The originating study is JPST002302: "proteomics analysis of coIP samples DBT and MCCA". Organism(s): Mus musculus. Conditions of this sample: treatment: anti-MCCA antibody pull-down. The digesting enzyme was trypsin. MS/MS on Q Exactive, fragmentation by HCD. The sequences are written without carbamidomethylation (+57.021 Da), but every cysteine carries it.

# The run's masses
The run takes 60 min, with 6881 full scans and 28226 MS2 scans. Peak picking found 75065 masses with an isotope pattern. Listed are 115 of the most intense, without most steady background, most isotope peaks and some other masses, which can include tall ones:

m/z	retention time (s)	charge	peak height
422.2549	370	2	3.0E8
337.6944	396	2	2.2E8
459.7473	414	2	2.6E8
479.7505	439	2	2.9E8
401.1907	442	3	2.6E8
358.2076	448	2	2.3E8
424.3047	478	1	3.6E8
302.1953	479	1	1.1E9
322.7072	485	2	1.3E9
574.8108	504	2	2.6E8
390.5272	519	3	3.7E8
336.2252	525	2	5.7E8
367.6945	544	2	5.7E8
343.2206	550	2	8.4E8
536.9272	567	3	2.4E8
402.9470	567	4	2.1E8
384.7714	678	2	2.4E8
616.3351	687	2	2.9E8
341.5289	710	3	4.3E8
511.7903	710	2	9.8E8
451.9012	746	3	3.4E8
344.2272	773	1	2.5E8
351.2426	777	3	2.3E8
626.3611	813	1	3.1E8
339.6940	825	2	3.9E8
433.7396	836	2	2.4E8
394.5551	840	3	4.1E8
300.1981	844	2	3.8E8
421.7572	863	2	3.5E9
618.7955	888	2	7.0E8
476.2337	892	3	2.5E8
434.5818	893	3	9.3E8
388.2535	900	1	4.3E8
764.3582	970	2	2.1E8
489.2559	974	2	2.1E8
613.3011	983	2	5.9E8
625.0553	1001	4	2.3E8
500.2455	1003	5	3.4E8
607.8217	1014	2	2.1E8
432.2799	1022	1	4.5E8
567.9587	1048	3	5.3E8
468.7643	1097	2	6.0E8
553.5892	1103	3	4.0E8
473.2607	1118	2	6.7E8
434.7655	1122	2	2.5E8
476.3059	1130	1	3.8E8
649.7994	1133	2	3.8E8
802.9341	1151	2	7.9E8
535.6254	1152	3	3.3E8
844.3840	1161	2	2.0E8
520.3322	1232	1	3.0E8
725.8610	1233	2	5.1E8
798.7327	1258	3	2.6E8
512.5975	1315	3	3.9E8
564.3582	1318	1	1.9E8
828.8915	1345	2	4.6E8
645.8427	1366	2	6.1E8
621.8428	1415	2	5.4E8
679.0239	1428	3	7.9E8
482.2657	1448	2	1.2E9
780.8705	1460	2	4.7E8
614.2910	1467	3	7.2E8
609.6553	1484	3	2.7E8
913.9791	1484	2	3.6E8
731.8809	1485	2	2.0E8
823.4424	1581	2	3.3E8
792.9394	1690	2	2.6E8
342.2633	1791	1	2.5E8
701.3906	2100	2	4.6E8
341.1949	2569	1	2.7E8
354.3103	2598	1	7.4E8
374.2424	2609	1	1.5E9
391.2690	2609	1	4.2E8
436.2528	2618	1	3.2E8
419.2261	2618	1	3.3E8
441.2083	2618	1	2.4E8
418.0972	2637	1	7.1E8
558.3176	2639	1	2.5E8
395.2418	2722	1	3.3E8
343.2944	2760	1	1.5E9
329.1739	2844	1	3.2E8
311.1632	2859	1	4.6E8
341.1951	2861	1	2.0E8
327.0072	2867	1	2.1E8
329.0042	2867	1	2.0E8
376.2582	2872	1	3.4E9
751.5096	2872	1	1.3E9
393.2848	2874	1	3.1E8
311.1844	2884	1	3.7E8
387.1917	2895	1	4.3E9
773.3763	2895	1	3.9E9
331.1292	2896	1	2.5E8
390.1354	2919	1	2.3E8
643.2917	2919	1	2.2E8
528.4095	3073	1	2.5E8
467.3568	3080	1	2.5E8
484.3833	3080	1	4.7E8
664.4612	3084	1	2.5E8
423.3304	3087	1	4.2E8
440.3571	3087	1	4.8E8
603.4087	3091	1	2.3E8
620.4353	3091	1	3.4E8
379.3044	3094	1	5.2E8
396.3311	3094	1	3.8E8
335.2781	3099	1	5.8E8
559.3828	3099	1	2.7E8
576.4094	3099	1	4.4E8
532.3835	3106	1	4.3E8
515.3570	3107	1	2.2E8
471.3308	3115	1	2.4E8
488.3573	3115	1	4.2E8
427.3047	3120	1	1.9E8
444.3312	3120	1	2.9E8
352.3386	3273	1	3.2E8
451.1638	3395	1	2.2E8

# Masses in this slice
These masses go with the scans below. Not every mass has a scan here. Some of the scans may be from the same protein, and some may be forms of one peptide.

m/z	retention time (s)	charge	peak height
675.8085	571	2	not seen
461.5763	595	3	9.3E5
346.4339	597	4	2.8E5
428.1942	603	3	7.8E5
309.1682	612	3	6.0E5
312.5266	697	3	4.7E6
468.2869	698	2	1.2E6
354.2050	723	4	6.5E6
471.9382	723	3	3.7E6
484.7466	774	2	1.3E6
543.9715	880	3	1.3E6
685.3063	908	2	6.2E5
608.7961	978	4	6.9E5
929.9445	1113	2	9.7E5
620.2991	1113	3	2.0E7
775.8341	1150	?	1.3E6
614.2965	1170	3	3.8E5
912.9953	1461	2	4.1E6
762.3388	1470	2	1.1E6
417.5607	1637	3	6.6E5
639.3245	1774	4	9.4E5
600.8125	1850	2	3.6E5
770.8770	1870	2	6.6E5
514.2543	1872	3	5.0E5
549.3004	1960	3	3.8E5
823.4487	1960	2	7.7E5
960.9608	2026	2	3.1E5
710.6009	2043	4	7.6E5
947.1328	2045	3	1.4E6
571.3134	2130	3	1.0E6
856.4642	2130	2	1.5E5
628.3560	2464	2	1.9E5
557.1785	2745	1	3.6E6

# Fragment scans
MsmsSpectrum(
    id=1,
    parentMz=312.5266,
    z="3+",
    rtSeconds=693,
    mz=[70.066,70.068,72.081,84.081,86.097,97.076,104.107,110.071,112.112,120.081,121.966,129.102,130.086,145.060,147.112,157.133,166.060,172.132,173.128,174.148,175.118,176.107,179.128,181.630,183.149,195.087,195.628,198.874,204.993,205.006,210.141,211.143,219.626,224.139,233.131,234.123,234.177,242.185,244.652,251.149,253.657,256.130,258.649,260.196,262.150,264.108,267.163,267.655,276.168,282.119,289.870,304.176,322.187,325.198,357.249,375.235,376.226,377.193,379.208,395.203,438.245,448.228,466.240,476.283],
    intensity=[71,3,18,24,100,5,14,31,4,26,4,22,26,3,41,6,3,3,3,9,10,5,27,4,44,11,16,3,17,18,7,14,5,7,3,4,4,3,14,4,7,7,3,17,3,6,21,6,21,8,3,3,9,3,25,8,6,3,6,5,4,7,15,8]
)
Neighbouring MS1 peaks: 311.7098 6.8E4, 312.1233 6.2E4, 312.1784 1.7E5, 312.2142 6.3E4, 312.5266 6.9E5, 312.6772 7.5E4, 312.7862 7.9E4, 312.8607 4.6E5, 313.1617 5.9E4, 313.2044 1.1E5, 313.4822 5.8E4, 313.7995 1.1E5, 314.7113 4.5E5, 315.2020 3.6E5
Proposed sequence: AIHGSLPIK
Confidence: 99%
Source protein: Pre-mRNA-processing factor 39 (Prpf39, Q8K2Z2)
Peak annotations: immonium P (70.066) | immonium K-NH3 (84.081) | immonium L/I (86.097) | immonium H (110.071) | y1-H2O (129.102) | y1-NH3 (130.086) | int(GS) (145.060) | y1 (147.112) | a2 (157.133) | y3(2+) (179.128) | int(LP-CO) (183.149) | int(HG) (195.087) | int(LP) (211.143) | y2-H2O (242.185) | int(IH) (251.149) | y2 (260.196) | int(HGS-H2O) (264.108) | int(HGS) (282.119) | b3-H2O (304.176) | b3 (322.187) | y3 (357.249) | y7(2+) (376.226) | b4 (379.208) | int(IHGS) (395.203) | a5 (438.245) | b5-H2O (448.228) | b5 (466.240)

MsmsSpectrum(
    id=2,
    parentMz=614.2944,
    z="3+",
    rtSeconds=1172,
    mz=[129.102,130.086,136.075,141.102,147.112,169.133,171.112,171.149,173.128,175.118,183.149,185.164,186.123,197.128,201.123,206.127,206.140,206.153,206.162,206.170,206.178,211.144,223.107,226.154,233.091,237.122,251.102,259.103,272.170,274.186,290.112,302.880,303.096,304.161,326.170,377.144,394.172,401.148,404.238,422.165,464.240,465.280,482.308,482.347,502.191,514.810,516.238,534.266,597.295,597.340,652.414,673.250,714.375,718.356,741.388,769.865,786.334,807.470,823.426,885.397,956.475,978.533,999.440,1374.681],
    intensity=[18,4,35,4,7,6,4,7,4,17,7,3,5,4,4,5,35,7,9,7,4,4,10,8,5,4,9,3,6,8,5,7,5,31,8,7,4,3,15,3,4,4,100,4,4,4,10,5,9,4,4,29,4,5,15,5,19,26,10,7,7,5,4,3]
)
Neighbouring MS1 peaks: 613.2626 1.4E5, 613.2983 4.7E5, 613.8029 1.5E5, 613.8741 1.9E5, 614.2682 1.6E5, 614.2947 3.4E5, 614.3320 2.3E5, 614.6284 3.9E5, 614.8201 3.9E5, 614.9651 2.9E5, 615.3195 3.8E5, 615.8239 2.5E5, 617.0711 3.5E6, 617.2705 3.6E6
Proposed sequence: M(ox)LD(-h2o)AEDIVNTPKPDER
Confidence: 35%
Other candidates: M(ox)LDAED(-h2o)IVNTPKPDER (35%); M(ox)LDAE(-h2o)DIVNTPKPDER (20%)
Source protein: Alpha-actinin-2 (Actn2, Q9JI91)
Peak annotations (first sequence): y1 (175.118) | b2-CH4SO (197.128) | y2 (304.161) | y4 (516.238) | b6 (673.250) | y6 (741.388) | b7 (786.334) | b8 (885.397) | y8 (956.475) | b9 (999.440)

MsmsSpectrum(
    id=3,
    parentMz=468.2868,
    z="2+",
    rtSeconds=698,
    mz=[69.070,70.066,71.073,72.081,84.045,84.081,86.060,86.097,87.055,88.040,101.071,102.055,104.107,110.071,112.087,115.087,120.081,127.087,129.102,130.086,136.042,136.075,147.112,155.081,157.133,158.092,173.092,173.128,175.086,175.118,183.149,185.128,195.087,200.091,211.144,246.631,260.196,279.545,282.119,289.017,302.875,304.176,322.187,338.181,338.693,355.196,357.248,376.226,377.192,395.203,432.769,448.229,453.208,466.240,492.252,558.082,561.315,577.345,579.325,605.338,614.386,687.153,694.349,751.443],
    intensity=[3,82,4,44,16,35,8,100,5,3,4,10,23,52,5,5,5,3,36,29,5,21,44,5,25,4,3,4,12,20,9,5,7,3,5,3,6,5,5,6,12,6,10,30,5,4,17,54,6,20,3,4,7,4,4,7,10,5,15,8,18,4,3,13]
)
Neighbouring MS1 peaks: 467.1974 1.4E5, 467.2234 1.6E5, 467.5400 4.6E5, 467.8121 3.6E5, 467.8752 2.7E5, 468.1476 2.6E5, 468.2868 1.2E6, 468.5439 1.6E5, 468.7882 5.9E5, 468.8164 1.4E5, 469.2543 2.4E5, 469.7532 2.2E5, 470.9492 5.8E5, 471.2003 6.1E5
The same neutral mass as scan 1, at another charge and at about the same time. Recurring here: scan 1's b3, b5, y1, y2, y3 and y7(2+).
Proposed sequence: AIHGSLPIK
Confidence: 99%
Source protein: Pre-mRNA-processing factor 39 (Prpf39, Q8K2Z2)
Peak annotations: immonium P (70.066) | immonium K-NH3 (84.081) | immonium L/I (86.097) | immonium H (110.071) | y1-H2O (129.102) | y1-NH3 (130.086) | y1 (147.112) | a2 (157.133) | int(LP-CO) (183.149) | b2 (185.128) | int(HG) (195.087) | int(LP) (211.144) | y2 (260.196) | int(HGS) (282.119) | b3-H2O (304.176) | b3 (322.187) | b7(2+) (338.693) | int(GSLP) (355.196) | y3 (357.248) | y7(2+) (376.226) | int(IHGS) (395.203) | y8(2+) (432.769) | b5-H2O (448.229) | b5 (466.240) | b6-H2O (561.315) | b6 (579.325) | y6 (614.386) | y7 (751.443)

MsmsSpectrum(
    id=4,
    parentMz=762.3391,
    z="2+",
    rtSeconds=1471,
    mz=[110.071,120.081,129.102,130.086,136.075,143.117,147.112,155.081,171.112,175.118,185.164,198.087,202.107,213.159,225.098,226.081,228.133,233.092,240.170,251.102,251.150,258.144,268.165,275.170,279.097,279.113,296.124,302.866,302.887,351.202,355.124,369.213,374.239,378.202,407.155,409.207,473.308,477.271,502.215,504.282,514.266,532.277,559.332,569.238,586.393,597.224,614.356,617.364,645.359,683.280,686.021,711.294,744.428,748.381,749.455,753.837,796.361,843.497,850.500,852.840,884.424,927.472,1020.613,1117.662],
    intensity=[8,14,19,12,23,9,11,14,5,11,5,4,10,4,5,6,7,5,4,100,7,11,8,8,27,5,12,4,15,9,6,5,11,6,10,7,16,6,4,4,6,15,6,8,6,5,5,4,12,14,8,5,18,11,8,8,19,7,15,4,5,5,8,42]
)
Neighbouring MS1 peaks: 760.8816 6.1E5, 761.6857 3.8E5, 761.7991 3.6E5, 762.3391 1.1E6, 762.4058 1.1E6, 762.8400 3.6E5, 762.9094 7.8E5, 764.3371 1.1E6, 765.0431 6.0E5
Proposed sequence: QNEENILNCFDK
Confidence: 90%
Source protein: Pre-mRNA-processing factor 39 (Prpf39, Q8K2Z2)
Peak annotations: immonium F (120.081) | y1-H2O (129.102) | y1-NH3 (130.086) | y1 (147.112) | b2-H2O (225.098) | b2-NH3 (226.081) | b3-NH3 (355.124) | y3 (409.207) | y4 (569.238) | b5-H2O (597.224) | y5 (683.280) | b6-NH3 (711.294) | y6 (796.361)
Apparently also in the isolation window: DYQPGITYIVVQK (2+), giving y2 (275.170) | b2 (279.097) | y3 (374.239) | b3 (407.155) | y4 (473.308) | y5 (586.393) | y6 (749.455) | y7 (850.500) | y9 (1020.613) | y10 (1117.662)

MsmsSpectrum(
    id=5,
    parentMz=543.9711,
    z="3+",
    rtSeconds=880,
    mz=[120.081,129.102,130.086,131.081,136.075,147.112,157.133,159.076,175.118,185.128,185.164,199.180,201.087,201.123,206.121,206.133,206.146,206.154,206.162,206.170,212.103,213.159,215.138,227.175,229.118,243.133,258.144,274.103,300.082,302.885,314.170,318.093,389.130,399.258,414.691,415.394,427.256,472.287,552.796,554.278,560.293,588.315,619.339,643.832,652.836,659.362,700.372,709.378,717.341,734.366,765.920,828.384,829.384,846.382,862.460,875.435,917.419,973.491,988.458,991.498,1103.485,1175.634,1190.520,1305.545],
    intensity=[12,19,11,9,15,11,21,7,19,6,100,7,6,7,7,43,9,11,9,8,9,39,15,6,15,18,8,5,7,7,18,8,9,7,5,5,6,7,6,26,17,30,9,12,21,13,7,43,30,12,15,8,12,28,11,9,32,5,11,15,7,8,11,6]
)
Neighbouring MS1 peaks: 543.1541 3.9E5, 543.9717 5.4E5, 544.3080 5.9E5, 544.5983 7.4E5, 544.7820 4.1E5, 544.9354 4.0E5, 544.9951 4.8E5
Proposed sequence: VLLEAIEKDKENTK
Confidence: 99%
Source protein: Pre-mRNA-processing factor 39 (Prpf39, Q8K2Z2)
Peak annotations: y1-H2O (129.102) | y1-NH3 (130.086) | y1 (147.112) | int(AI-CO) (157.133) | int(AI) (185.128) | a2 (185.164) | int(LL-CO) (199.180) | int(EA) (201.087) | b2 (213.159) | int(LE-CO) (215.138) | int(LL) (227.175) | int(LE) (243.133) | int(EK) (258.144) | int(LEA) (314.170) | int(LLEA) (427.256) | y9(2+) (552.796) | y10(2+) (588.315) | y5 (619.339) | y11-H2O(2+) (643.832) | y11(2+) (652.836) | y12-H2O(2+) (700.372) | y12(2+) (709.378) | y6-NH3 (717.341) | y6 (734.366) | y13(2+) (765.920) | y7 (862.460) | y8-H2O (973.491) | y8 (991.498)

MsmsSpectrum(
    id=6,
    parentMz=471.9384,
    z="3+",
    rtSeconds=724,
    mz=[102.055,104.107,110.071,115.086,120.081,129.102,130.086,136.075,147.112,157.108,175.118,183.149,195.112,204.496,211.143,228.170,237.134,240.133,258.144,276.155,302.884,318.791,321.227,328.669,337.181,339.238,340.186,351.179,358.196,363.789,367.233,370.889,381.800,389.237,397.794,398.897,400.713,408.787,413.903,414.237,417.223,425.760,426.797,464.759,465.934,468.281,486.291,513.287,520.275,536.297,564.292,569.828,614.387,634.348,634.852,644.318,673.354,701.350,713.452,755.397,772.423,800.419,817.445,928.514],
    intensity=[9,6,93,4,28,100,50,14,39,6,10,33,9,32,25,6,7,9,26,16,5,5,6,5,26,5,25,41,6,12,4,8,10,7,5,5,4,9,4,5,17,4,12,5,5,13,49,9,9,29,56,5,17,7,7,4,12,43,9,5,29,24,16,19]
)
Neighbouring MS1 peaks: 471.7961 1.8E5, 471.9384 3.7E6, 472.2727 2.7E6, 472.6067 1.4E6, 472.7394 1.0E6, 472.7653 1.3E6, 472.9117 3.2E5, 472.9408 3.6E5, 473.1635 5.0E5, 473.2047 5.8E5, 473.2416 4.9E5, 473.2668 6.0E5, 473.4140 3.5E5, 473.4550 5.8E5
Proposed sequence: RPYFHVKPLEK
Confidence: 99%
Source protein: Pre-mRNA-processing factor 39 (Prpf39, Q8K2Z2)
Peak annotations: immonium E (102.055) | immonium H (110.071) | immonium F (120.081) | y1-H2O (129.102) | y1-NH3 (130.086) | immonium Y (136.075) | y1 (147.112) | int(PL-CO) (183.149) | int(PL) (211.143) | int(VK) (228.170) | b2-NH3 (237.134) | y2-H2O (258.144) | y2 (276.155) | int(KPL) (339.238) | int(PLE) (340.186) | b5(2+) (351.179) | y3 (389.237) | b6(2+) (400.713) | b3 (417.223) | y7(2+) (425.760) | b7(2+) (464.759) | precursor-H2O(3+) (465.934) | y4-H2O (468.281) | y4 (486.291) | b8(2+) (513.287) | a4 (536.297) | b4 (564.292) | b9(2+) (569.828) | y5 (614.387) | b10(2+) (634.348) | b10(2+) isotope (634.852) | int(PYFHV) (644.318) | a5 (673.354) | b5 (701.350) | y6 (713.452) | a6 (772.423) | b6 (800.419) | b7 (928.514)

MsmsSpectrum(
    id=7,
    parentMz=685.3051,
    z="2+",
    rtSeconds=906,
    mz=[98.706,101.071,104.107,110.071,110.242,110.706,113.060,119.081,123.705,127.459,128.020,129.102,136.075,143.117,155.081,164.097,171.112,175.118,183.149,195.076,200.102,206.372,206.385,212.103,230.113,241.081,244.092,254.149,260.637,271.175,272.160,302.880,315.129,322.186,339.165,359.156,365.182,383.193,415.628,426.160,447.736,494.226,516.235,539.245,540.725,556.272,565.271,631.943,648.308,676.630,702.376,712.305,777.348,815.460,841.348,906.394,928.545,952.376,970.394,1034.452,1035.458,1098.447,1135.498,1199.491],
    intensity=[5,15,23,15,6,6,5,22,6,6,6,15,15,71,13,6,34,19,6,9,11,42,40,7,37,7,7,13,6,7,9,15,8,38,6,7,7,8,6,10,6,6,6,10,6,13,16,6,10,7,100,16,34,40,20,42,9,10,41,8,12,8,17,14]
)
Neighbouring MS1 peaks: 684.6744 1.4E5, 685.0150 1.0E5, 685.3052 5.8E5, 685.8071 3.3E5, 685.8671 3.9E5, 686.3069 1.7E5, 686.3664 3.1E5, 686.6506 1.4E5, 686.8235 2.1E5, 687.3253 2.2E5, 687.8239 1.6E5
Proposed sequence: GITQEQ(deam)M(ox)NEFR
Confidence: 99%
Source protein: Alpha-actinin-2 (Actn2, Q9JI91)
Peak annotations: immonium Q (101.071) | a2 (143.117) | b2 (171.112) | y1 (175.118) | b3-H2O (254.149) | b3 (272.160) | y2 (322.186) | int(TQE) (359.156) | b4-NH3 (383.193) | y8-H2O(2+) (540.725) | y4 (565.271) | y5-CH4SO (648.308) | y5 (712.305) | y6-CH4SO (777.348) | y6 (841.348) | y7-CH4SO (906.394) | y7-H2O (952.376) | y7 (970.394) | y8-CH4SO (1034.452) | y8 (1098.447) | y9-CH4SO (1135.498) | y9 (1199.491)

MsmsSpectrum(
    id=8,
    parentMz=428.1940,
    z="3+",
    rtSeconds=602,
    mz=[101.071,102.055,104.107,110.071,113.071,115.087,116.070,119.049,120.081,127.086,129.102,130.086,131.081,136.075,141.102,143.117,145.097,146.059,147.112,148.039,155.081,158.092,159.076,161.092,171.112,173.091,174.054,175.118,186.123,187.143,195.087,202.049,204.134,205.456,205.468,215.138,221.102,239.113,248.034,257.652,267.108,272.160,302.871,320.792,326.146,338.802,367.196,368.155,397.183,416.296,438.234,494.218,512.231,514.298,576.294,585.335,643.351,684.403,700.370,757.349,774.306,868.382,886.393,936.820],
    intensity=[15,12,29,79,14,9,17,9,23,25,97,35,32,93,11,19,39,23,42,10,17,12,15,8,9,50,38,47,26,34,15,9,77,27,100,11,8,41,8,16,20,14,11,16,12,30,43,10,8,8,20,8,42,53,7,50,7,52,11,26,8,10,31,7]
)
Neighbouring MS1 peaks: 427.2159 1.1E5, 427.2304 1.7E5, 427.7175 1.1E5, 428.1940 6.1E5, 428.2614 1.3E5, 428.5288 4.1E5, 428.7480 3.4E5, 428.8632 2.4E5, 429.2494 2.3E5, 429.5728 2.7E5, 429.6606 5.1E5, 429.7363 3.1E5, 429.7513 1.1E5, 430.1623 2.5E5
Proposed sequence: ASTHETW(diox)AYGK
Confidence: 90%
Source protein: Alpha-actinin-2 (Actn2, Q9JI91)
Peak annotations: immonium E (102.055) | immonium H (110.071) | y1-H2O (129.102) | y1-NH3 (130.086) | a2 (131.081) | immonium Y (136.075) | y1 (147.112) | b2 (159.076) | y2-H2O (186.123) | y2 (204.134) | int(STH) (326.146) | y3 (367.196) | int(THE) (368.155) | b4 (397.183) | y4 (438.234) | y8(2+) (512.231) | y6 (757.349) | y7-H2O (868.382) | y7 (886.393)

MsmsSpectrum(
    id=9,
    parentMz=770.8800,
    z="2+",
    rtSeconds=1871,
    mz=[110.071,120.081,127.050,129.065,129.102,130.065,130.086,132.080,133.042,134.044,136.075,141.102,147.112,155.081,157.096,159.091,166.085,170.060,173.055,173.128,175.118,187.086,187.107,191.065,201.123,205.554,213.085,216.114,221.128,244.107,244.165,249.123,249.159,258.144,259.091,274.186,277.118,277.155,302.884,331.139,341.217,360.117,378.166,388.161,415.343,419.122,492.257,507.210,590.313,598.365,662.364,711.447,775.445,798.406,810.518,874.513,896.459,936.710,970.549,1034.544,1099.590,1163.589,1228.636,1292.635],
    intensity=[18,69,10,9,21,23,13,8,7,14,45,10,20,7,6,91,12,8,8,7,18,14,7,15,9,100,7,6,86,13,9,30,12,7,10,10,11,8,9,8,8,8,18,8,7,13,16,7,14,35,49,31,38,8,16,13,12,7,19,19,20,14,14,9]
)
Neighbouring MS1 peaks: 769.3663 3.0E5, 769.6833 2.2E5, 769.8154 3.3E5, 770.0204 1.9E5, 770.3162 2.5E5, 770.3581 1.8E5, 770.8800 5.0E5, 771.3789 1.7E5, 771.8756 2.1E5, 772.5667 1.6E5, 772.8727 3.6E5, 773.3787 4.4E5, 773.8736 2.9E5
Proposed sequence: TFEECVLGLAM(ox)VR
Confidence: 99%
Source protein: Pre-mRNA-processing factor 39 (Prpf39, Q8K2Z2)
Peak annotations: immonium F (120.081) | immonium C(cam) (133.042) | y1 (175.118) | a2 (221.128) | b2 (249.123) | y2 (274.186) | b3 (378.166) | int(EEC) (419.122) | y4 (492.257) | b4 (507.210) | y6-CH4SO (598.365) | y6 (662.364) | y7-CH4SO (711.447) | y7 (775.445) | y8-CH4SO (810.518) | y8 (874.513) | y9-CH4SO (970.549) | y9 (1034.544) | y10-CH4SO (1099.590) | y10 (1163.589) | y11-CH4SO (1228.636) | y11 (1292.635)

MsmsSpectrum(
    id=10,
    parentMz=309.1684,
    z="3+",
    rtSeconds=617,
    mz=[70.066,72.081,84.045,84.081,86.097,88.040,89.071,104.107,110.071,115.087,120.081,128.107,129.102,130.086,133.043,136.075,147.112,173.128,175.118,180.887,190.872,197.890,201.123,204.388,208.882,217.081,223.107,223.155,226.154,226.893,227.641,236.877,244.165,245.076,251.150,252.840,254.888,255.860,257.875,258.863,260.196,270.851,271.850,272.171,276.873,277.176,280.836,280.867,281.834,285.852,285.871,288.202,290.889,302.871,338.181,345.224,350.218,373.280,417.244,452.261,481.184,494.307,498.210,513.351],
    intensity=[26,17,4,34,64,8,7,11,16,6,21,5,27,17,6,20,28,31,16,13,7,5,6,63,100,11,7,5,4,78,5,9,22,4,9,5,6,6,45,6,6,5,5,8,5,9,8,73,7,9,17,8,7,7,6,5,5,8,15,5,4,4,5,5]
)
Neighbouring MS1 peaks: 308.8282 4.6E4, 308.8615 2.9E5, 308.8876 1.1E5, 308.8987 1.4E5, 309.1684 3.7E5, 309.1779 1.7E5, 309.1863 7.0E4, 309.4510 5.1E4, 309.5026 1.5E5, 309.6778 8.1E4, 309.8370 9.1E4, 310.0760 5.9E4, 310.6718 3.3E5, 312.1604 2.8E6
Proposed sequence: ACTVHLPK
Confidence: 90%
Source protein: Pre-mRNA-processing factor 39 (Prpf39, Q8K2Z2)
Peak annotations: immonium P (70.066) | immonium V (72.081) | immonium K-NH3 (84.081) | immonium L/I (86.097) | immonium H (110.071) | y1-H2O (129.102) | y1-NH3 (130.086) | immonium C(cam) (133.043) | y1 (147.112) | y2-H2O (226.154) | y2 (244.165) | y4 (494.307)

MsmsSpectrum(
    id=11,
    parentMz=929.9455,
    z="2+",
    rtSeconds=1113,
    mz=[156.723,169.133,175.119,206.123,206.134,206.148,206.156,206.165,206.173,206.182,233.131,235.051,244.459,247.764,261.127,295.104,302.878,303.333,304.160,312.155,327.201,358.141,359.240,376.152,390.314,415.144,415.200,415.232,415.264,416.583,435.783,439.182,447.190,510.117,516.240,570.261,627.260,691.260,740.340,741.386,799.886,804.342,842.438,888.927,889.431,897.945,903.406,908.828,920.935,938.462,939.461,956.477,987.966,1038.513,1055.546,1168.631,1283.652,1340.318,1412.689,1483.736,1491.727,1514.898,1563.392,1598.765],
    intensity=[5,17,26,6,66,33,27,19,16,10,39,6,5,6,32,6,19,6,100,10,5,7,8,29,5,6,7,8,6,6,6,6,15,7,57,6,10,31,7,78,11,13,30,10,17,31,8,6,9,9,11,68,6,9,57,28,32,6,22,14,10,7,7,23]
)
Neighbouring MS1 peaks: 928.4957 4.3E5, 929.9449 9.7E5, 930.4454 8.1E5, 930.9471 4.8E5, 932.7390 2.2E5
Proposed sequence: M(ox)LDAEDIVNTPKPDER
Confidence: 99%
Source protein: Alpha-actinin-2 (Actn2, Q9JI91)
Peak annotations: y1 (175.119) | a2 (233.131) | b2 (261.127) | y2 (304.160) | b3-CH4SO (312.155) | int(IVN) (327.201) | b3-H2O (358.141) | b3 (376.152) | b4 (447.190) | y4 (516.240) | b6-CH4SO (627.260) | b6 (691.260) | b7-CH4SO (740.340) | y6 (741.386) | y14(2+) (799.886) | b7 (804.342) | y7 (842.438) | precursor-CH4SO(2+) (897.945) | b8 (903.406) | precursor-H2O(2+) (920.935) | y8-H2O (938.462) | y8-NH3 (939.461) | y8 (956.477) | y9-NH3 (1038.513) | y9 (1055.546) | y10 (1168.631) | y11 (1283.652) | y12 (1412.689) | y13 (1483.736) | b14-CH4SO (1491.727) | y14 (1598.765)

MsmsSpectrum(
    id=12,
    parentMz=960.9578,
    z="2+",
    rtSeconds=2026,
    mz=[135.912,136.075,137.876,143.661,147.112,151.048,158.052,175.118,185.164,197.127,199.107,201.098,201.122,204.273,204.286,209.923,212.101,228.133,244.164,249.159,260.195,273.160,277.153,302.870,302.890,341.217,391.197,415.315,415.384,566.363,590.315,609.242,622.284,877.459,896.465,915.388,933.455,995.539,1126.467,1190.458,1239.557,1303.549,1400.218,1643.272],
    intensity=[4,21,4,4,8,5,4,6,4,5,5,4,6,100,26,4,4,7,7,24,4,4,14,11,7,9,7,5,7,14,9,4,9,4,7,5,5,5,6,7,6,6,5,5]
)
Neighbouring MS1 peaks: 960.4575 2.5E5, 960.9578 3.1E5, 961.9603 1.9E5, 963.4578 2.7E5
Proposed sequence: LYLNLLEM(ox)EYSCDLK via the M+1 peak
Confidence: 80%
Other candidates: LYLN(deam)LLEM(ox)EYSCDLK (5%)
Source protein: Pre-mRNA-processing factor 39 (Prpf39, Q8K2Z2)
Peak annotations (first sequence): immonium Y (136.075) | y1 (147.112) | a2 (249.159) | y2 (260.195) | b2 (277.153) | int(LNL) (341.217) | int(YLN) (391.197) | y5 (622.284) | y9-CH4SO (1126.467) | y9 (1190.458) | y10-CH4SO (1239.557) | y10 (1303.549)

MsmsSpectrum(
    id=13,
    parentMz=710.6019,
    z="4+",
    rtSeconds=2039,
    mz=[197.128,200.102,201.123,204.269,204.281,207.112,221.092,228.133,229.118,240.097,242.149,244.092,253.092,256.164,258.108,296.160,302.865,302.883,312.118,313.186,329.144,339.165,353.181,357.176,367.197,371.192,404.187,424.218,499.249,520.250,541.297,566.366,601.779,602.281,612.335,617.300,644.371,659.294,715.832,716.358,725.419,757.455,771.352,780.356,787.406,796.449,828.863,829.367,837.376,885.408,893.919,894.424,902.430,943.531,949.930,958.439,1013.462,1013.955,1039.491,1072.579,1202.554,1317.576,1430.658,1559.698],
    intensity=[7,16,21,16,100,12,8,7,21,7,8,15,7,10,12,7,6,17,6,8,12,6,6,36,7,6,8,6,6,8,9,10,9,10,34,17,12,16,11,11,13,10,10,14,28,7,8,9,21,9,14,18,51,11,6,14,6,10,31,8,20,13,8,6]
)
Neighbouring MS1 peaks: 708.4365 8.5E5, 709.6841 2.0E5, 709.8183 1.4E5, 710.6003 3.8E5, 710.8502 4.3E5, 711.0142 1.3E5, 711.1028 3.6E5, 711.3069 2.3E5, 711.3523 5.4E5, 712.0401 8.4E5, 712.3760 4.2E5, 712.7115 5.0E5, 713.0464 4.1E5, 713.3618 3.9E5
Proposed sequence: VEQIAAIAQELNELDYHDAVNVNDR
Confidence: 99%
Source protein: Alpha-actinin-2 (Actn2, Q9JI91)
Peak annotations: int(AQ) (200.102) | a2 (201.123) | int(LN) (228.133) | b2 (229.118) | int(EQ-H2O) (240.097) | int(QI) (242.149) | int(NE) (244.092) | int(HD) (253.092) | int(IAA) (256.164) | int(EQ) (258.108) | int(QIA) (313.186) | int(AQE) (329.144) | b3-H2O (339.165) | int(EQI-H2O) (353.181) | b3 (357.176) | int(EQI) (371.192) | y3 (404.187) | y9(2+) (520.250) | b5 (541.297) | y10(2+) (601.779) | y10(2+) isotope (602.281) | b6 (612.335) | y5 (617.300) | y11(2+) (659.294) | y12(2+) (715.832) | y6 (716.358) | b7 (725.419) | y13-H2O(2+) (771.352) | y13(2+) (780.356) | y7 (787.406) | b8 (796.449) | y14-NH3(2+) (828.863) | y14-NH3(2+) isotope (829.367) | y14(2+) (837.376) | y8-NH3 (885.408) | y15(2+) (893.919) | y15(2+) isotope (894.424) | y8 (902.430) | y16-NH3(2+) (949.930) | y16(2+) (958.439) | y17-H2O(2+) (1013.462) | y17-NH3(2+) (1013.955) | y9 (1039.491) | y10 (1202.554) | y11 (1317.576) | y12 (1430.658) | y13 (1559.698)

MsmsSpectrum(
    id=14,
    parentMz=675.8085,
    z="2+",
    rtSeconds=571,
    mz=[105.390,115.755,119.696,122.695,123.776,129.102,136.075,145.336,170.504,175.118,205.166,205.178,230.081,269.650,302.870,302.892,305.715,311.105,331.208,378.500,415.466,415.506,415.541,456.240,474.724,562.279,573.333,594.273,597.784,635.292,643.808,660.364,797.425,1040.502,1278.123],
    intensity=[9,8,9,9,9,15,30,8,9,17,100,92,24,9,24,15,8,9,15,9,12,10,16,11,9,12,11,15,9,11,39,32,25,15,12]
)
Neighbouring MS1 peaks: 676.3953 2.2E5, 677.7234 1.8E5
Proposed sequence: YM(ox)ENHSIEGVR
Confidence: 99%
Source protein: Pre-mRNA-processing factor 39 (Prpf39, Q8K2Z2)
Peak annotations: immonium Y (136.075) | y1 (175.118) | b2 (311.105) | y3 (331.208) | y8(2+) (456.240) | y10-CH4SO(2+) (562.279) | y5 (573.333) | y10(2+) (594.273) | precursor-CH4SO(2+) (643.808) | y6 (660.364) | y7 (797.425) | y9 (1040.502)

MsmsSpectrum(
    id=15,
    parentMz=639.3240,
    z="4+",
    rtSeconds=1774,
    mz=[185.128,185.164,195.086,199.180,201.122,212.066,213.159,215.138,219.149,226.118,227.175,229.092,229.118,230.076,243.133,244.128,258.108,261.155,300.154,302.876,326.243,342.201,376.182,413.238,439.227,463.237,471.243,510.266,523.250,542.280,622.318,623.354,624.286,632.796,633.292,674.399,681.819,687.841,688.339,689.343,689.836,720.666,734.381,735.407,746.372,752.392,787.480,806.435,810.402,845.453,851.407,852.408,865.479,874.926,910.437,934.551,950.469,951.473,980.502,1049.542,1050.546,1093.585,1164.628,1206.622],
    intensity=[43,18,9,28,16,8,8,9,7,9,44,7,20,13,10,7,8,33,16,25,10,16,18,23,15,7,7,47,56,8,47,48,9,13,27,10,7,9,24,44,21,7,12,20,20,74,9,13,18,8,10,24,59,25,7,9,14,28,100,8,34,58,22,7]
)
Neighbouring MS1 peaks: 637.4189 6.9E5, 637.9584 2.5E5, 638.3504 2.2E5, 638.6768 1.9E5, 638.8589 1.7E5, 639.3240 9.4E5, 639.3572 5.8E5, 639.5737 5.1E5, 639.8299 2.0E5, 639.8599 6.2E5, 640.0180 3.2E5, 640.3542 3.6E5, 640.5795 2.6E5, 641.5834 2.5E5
Proposed sequence: NNIDKLEGDHQ(deam)LIQEALVFDNK
Confidence: 35%
Other candidates: N(deam)NIDKLEGDHQLIQEALVFDNK (35%); NN(deam)IDKLEGDHQLIQEALVFDNK (15%); NNIDKLEGDHQLIQ(deam)EALVFDNK (10%)
Source protein: Alpha-actinin-2 (Actn2, Q9JI91)
Peak annotations (first sequence): b2-NH3 (212.066) | b2 (229.092) | y2-NH3 (244.128) | y2 (261.155) | int(LEG) (300.154) | y3 (376.182) | int(EALV) (413.238) | y4 (523.250) | y5 (622.318) | b11-H2O(2+) (624.286) | b11(2+) (633.292) | b12(2+) (689.836) | y6 (735.407) | b13(2+) (746.372) | y7 (806.435) | b14(2+) (810.402) | b15(2+) (874.926) | b16(2+) (910.437) | y18(2+) (1049.542)

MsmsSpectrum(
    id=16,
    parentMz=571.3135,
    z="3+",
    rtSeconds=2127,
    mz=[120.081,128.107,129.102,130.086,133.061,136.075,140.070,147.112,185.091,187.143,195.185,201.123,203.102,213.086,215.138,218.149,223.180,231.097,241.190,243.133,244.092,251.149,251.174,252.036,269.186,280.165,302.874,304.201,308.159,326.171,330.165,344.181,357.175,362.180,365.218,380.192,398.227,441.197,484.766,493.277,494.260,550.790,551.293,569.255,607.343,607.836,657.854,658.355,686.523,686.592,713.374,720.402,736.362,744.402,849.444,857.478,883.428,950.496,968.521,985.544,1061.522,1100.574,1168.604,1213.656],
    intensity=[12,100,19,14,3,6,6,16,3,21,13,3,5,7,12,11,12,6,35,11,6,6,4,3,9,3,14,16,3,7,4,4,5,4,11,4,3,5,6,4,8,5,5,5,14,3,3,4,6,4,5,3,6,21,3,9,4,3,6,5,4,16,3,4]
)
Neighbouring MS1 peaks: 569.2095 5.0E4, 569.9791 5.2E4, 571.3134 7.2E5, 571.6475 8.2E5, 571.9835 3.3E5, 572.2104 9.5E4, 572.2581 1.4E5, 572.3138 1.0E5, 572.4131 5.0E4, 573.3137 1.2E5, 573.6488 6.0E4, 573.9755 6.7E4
Proposed sequence: (ac)-LLETIDQLHLEFAK
Confidence: 85%
Source protein: Alpha-actinin-2 (Actn2, Q9JI91)
Peak annotations: immonium F (120.081) | a1 (128.107) | y1-H2O (129.102) | y1-NH3 (130.086) | y1 (147.112) | int(TI-CO) (187.143) | y2-NH3 (201.123) | int(ET-CO) (203.102) | int(ET-H2O) (213.086) | int(TI) (215.138) | y2 (218.149) | int(ET) (231.097) | a2 (241.190) | int(LE) (243.133) | int(DQ) (244.092) | int(LH) (251.149) | b2-H2O (251.174) | b2 (269.186) | int(LET-H2O) (326.171) | int(TID) (330.165) | int(LET) (344.181) | int(IDQ) (357.175) | int(HLE-H2O) (362.180) | y3 (365.218) | int(HLE) (380.192) | b3 (398.227) | y8-NH3(2+) (484.766) | y8(2+) (493.277) | y4 (494.260) | y9(2+) (550.790) | y9(2+) isotope (551.293) | y5 (607.343) | y11(2+) (657.854) | y11(2+) isotope (658.355) | y12-H2O(2+) (713.374) | y6 (744.402) | y7 (857.478) | b8 (968.521) | y8 (985.544) | y9 (1100.574) | y10 (1213.656)

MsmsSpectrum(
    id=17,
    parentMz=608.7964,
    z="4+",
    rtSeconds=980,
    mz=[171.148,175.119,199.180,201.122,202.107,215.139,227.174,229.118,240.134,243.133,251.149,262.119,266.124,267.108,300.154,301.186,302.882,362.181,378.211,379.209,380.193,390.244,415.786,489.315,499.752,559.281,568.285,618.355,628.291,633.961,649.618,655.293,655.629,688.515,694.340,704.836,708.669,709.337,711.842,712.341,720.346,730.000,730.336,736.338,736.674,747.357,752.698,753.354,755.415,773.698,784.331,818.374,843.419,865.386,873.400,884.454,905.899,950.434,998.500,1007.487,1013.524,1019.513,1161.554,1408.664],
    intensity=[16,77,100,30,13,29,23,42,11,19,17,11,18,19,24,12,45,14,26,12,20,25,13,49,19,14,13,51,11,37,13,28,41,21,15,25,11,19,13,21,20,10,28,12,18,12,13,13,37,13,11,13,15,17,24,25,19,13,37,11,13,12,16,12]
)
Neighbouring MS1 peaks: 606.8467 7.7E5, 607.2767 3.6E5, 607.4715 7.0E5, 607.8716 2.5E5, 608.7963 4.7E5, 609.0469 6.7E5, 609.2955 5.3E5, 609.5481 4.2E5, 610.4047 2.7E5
Proposed sequence: IIEIHQEM(ox)FNYNEHEVSKR
Confidence: 99%
Source protein: Pre-mRNA-processing factor 39 (Prpf39, Q8K2Z2)
Peak annotations: y1 (175.119) | a2 (199.180) | b2 (227.174) | int(EIH-H2O) (362.181) | y6(2+) (378.211) | int(IHQ) (379.209) | int(EIH) (380.193) | y3 (390.244) | y4 (489.315) | y8(2+) (499.752) | y5 (618.355) | y15(3+) (655.293) | y15(3+) isotope (655.629) | y11(2+) (711.842) | y11(2+) isotope (712.341) | b18(3+) (753.354) | y6 (755.415) | y18(3+) (773.698) | y7 (884.454) | y8 (998.500) | y9 (1161.554)

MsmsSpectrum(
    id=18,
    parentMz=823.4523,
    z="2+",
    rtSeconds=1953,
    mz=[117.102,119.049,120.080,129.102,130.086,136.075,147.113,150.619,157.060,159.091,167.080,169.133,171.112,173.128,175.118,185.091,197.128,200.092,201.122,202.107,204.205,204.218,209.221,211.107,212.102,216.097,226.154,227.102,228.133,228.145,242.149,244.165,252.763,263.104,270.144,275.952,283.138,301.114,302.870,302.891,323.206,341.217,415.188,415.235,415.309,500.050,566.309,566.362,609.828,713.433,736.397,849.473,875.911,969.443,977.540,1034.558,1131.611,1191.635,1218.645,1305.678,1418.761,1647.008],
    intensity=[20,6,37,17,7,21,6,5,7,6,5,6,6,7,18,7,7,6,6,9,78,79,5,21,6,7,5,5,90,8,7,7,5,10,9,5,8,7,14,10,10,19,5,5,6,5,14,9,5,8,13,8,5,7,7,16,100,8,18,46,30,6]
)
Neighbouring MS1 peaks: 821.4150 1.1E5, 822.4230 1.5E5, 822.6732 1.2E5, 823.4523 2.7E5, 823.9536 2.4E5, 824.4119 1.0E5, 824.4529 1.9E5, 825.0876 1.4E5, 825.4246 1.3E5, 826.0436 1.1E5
Proposed sequence: VQLSSPGQLFTALER
Confidence: 90%
Source protein: Alpha-mannosidase 2C1 (Man2c1, Q91W89)
Peak annotations: immonium F (120.080) | int(SP-H2O) (167.080) | int(LS-CO) (173.128) | y1 (175.118) | int(SP) (185.091) | int(LS) (201.122) | b2-NH3 (211.107) | b2 (228.133) | int(QL) (242.149) | int(PGQ) (283.138) | b3-H2O (323.206) | b3 (341.217) | y10(2+) (566.309) | y11(2+) (609.828) | y6 (736.397) | y7 (849.473) | y8 (977.540) | y9 (1034.558) | y10 (1131.611) | y11 (1218.645) | y12 (1305.678) | y13 (1418.761)

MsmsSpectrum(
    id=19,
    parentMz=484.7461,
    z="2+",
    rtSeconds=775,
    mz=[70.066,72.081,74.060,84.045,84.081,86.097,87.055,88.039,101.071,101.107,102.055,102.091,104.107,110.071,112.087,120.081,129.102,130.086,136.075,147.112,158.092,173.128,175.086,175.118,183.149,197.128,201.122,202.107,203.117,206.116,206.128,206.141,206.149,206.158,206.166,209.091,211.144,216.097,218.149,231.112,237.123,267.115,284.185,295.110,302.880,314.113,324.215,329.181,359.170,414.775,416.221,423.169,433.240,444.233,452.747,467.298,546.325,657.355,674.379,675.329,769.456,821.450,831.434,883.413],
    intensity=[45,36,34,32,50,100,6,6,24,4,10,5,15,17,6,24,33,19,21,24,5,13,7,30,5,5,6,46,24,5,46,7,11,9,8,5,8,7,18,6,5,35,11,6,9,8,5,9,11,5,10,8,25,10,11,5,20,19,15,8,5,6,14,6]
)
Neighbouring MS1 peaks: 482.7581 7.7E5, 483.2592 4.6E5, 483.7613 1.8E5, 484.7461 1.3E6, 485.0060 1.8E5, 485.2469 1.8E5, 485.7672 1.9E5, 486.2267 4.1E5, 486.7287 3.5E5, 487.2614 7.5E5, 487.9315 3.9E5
Proposed sequence: M(ox)FQLSQAK
Confidence: 99%
Source protein: Alpha-mannosidase 2C1 (Man2c1, Q91W89)
Peak annotations: immonium Q-NH3 (84.045) | immonium K-NH3 (84.081) | immonium L/I (86.097) | immonium Q (101.071) | immonium K (101.107) | immonium F (120.081) | y1-H2O (129.102) | y1-NH3 (130.086) | y1 (147.112) | y2-NH3 (201.122) | y2 (218.149) | b2-CH4SO (231.112) | a2 (267.115) | b2 (295.110) | y3-NH3 (329.181) | b3-CH4SO (359.170) | b3 (423.169) | y4 (433.240) | precursor-CH4SO(2+) (452.747) | y5 (546.325) | y6-NH3 (657.355) | y6 (674.379) | y7 (821.450)

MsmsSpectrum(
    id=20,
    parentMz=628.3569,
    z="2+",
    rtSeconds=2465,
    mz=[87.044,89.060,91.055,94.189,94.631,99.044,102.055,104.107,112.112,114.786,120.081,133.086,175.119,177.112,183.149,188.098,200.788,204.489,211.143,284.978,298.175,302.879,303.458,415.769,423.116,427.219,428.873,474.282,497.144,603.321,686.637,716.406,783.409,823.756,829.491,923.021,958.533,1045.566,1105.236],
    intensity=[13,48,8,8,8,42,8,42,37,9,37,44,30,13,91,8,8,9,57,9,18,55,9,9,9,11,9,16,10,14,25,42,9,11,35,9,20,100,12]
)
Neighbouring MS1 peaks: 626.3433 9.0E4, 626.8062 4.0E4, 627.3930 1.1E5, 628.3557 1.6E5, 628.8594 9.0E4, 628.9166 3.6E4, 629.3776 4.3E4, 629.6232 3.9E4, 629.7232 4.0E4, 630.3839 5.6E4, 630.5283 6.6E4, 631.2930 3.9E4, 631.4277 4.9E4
Proposed sequence: (+26)-LASELLEWIR
Confidence: 75%
Source protein: Alpha-actinin-2 (Actn2, Q9JI91) (or a close relative), if the peptide is right
Peak annotations: immonium E (102.055) | a1 (112.112) | y1 (175.119) | a2 (183.149) | b2 (211.143) | b3 (298.175) | b4 (427.219) | y3 (474.282) | y4 (603.321) | y5 (716.406) | y6 (829.491) | y7 (958.533) | y8 (1045.566)

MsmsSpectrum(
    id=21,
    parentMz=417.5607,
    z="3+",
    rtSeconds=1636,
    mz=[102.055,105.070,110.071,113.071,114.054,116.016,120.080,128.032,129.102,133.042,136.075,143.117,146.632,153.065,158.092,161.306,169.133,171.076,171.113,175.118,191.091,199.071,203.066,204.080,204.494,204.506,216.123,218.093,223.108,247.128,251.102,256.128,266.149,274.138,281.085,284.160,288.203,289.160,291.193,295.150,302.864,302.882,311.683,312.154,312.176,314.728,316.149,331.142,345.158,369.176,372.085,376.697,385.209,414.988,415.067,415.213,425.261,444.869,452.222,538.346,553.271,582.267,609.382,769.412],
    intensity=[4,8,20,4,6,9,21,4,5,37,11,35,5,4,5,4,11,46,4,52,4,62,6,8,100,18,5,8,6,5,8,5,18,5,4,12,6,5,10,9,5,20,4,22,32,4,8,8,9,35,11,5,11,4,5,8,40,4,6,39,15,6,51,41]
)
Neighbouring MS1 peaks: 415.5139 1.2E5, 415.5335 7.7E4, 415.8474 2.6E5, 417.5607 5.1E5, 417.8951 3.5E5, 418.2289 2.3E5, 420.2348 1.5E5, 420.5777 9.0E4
Proposed sequence: (+26)-DGLGLCALIHR
Confidence: 90%
Source protein: Alpha-actinin-2 (Actn2, Q9JI91)
Peak annotations: immonium H (110.071) | a1 (114.054) | immonium C(cam) (133.042) | int(GL-CO) (143.117) | y1-NH3 (158.092) | a2 (171.076) | int(GL) (171.113) | y1 (175.118) | b2 (199.071) | a3 (284.160) | y2-NH3 (295.150) | b3 (312.154) | y2 (312.176) | int(GLC) (331.142) | int(LCA) (345.158) | b4 (369.176) | y6-NH3(2+) (376.697) | y6(2+) (385.209) | y3 (425.261) | y4 (538.346) | y5 (609.382) | y6 (769.412)

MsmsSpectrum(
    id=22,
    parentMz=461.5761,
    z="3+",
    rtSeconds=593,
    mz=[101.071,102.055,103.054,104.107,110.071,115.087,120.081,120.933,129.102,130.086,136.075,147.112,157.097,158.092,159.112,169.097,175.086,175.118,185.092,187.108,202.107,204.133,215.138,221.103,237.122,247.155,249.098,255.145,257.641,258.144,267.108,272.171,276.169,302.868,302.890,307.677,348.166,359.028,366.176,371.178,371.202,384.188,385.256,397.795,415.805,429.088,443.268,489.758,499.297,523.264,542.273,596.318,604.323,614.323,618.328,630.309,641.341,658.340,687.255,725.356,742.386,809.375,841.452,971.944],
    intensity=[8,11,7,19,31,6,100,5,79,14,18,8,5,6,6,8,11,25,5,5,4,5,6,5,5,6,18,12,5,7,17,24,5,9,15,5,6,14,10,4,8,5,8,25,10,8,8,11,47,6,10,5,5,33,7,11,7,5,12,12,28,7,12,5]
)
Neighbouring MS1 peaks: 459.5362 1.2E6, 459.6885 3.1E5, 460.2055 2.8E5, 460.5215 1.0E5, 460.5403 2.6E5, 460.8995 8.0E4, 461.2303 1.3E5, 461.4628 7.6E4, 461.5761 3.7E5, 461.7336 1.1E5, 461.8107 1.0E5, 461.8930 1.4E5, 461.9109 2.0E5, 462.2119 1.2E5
Proposed sequence: FKEHVQN(deam)NLPR
Confidence: 95%
Source protein: Pre-mRNA-processing factor 39 (Prpf39, Q8K2Z2)
Peak annotations: immonium Q (101.071) | immonium E (102.055) | immonium H (110.071) | immonium F (120.081) | y1-NH3 (158.092) | y1 (175.118) | int(EH-H2O) (249.098) | y2-NH3 (255.145) | int(KE) (258.144) | int(EH) (267.108) | y2 (272.171) | b2 (276.169) | int(EHV-H2O) (348.166) | int(EHV) (366.176) | y3 (385.256) | y8(2+) (489.758) | y4 (499.297) | b4 (542.273) | y5 (614.323) | y10(2+) (618.328) | b5 (641.341) | y6-NH3 (725.356) | y6 (742.386) | y7 (841.452)

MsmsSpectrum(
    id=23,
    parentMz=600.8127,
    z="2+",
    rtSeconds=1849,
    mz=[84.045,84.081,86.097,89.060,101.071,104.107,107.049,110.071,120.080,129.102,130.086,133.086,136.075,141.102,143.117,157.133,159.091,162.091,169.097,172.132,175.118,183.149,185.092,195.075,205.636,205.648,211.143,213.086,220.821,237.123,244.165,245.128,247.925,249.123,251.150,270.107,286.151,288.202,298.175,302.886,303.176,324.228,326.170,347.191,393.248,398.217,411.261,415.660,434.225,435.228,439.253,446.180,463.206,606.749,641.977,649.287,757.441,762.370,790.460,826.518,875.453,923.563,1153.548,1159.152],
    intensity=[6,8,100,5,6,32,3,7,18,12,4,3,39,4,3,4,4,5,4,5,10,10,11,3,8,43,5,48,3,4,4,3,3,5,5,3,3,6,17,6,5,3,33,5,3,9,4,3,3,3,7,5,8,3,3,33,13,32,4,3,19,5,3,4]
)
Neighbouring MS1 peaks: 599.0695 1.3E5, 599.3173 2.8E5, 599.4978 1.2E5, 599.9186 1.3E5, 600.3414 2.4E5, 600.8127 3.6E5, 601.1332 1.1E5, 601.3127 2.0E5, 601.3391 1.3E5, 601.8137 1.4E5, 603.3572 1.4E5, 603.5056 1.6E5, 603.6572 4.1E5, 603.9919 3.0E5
Proposed sequence: (+26)-EGLLLWCQR
Confidence: 90%
Source protein: Alpha-actinin-2 (Actn2, Q9JI91) (or a close relative)
Peak annotations: immonium E-H2O (84.045) | immonium L/I (86.097) | immonium Q (101.071) | immonium W (159.091) | y1 (175.118) | a2 (185.092) | b2-H2O (195.075) | b2 (213.086) | y2-NH3 (286.151) | a3 (298.175) | y2 (303.176) | b3 (326.170) | a4 (411.261) | b4 (439.253) | y3-NH3 (446.180) | y3 (463.206) | y4 (649.287) | y5 (762.370) | y6 (875.453)

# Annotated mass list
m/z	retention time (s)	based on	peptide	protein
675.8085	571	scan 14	YM(ox)ENHSIEGVR	Prpf39
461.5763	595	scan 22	FKEHVQN(deam)NLPR	Prpf39
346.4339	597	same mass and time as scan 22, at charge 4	FKEHVQN(deam)NLPR	Prpf39
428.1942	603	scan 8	ASTHETW(diox)AYGK	Actn2
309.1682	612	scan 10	ACTVHLPK	Prpf39
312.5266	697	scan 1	AIHGSLPIK	Prpf39
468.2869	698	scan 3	AIHGSLPIK	Prpf39
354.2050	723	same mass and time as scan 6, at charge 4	RPYFHVKPLEK	Prpf39
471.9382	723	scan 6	RPYFHVKPLEK	Prpf39
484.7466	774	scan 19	M(ox)FQLSQAK	Man2c1
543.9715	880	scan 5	VLLEAIEKDKENTK	Prpf39
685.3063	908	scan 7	GITQEQ(deam)M(ox)NEFR	Actn2
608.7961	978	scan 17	IIEIHQEM(ox)FNYNEHEVSKR	Prpf39
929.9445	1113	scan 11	M(ox)LDAEDIVNTPKPDER	Actn2
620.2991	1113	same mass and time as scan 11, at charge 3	M(ox)LDAEDIVNTPKPDER	Actn2
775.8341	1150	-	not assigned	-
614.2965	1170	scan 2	M(ox)LD(-h2o)AEDIVNTPKPDER (site uncertain)	Actn2
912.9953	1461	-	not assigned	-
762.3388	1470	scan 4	QNEENILNCFDK	Prpf39
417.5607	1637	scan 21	(+26)-DGLGLCALIHR	Actn2
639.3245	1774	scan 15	NNIDKLEGDHQ(deam)LIQEALVFDNK (site uncertain)	Actn2
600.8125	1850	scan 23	(+26)-EGLLLWCQR	Actn2 (or a close relative)
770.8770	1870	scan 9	TFEECVLGLAM(ox)VR	Prpf39
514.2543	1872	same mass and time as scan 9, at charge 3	TFEECVLGLAM(ox)VR	Prpf39
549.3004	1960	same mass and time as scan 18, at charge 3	VQLSSPGQLFTALER	Man2c1
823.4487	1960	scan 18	VQLSSPGQLFTALER	Man2c1
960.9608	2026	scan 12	LYLNLLEM(ox)EYSCDLK via the M+1 peak (uncertain)	Prpf39
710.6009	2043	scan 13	VEQIAAIAQELNELDYHDAVNVNDR	Actn2
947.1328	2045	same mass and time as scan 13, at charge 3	VEQIAAIAQELNELDYHDAVNVNDR	Actn2
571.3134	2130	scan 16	(ac)-LLETIDQLHLEFAK	Actn2
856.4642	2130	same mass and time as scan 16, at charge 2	(ac)-LLETIDQLHLEFAK	Actn2
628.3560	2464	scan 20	(+26)-LASELLEWIR (uncertain)	Actn2 (or a close relative), if the peptide is right
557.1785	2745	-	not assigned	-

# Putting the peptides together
- Scans 1, 3, 4, 5, 6, 9, 10, 12, 14, 17 and 22: 10 peptides of Pre-mRNA-processing factor 39 (Prpf39, Q8K2Z2). These scans cover residues 245-255, 310-328, 337-347, 394-404, 410-417, 444-456 and 513-562 of its 665 residues.
- Scans 2, 7, 8, 11, 13, 15, 16, 21 and 23: 8 peptides of Alpha-actinin-2 (Actn2, Q9JI91). These scans cover residues 155-163, 182-192, 228-243, 410-420, 458-482, 510-523, 690-711 and 749-759 of its 894 residues. 1 of the peptides could also come from a close relative. Scan 20 may belong here too.
- Scans 18 and 19: 2 peptides of Alpha-mannosidase 2C1 (Man2c1, Q91W89). These scans cover residues 169-176 and 487-501 of its 1039 residues.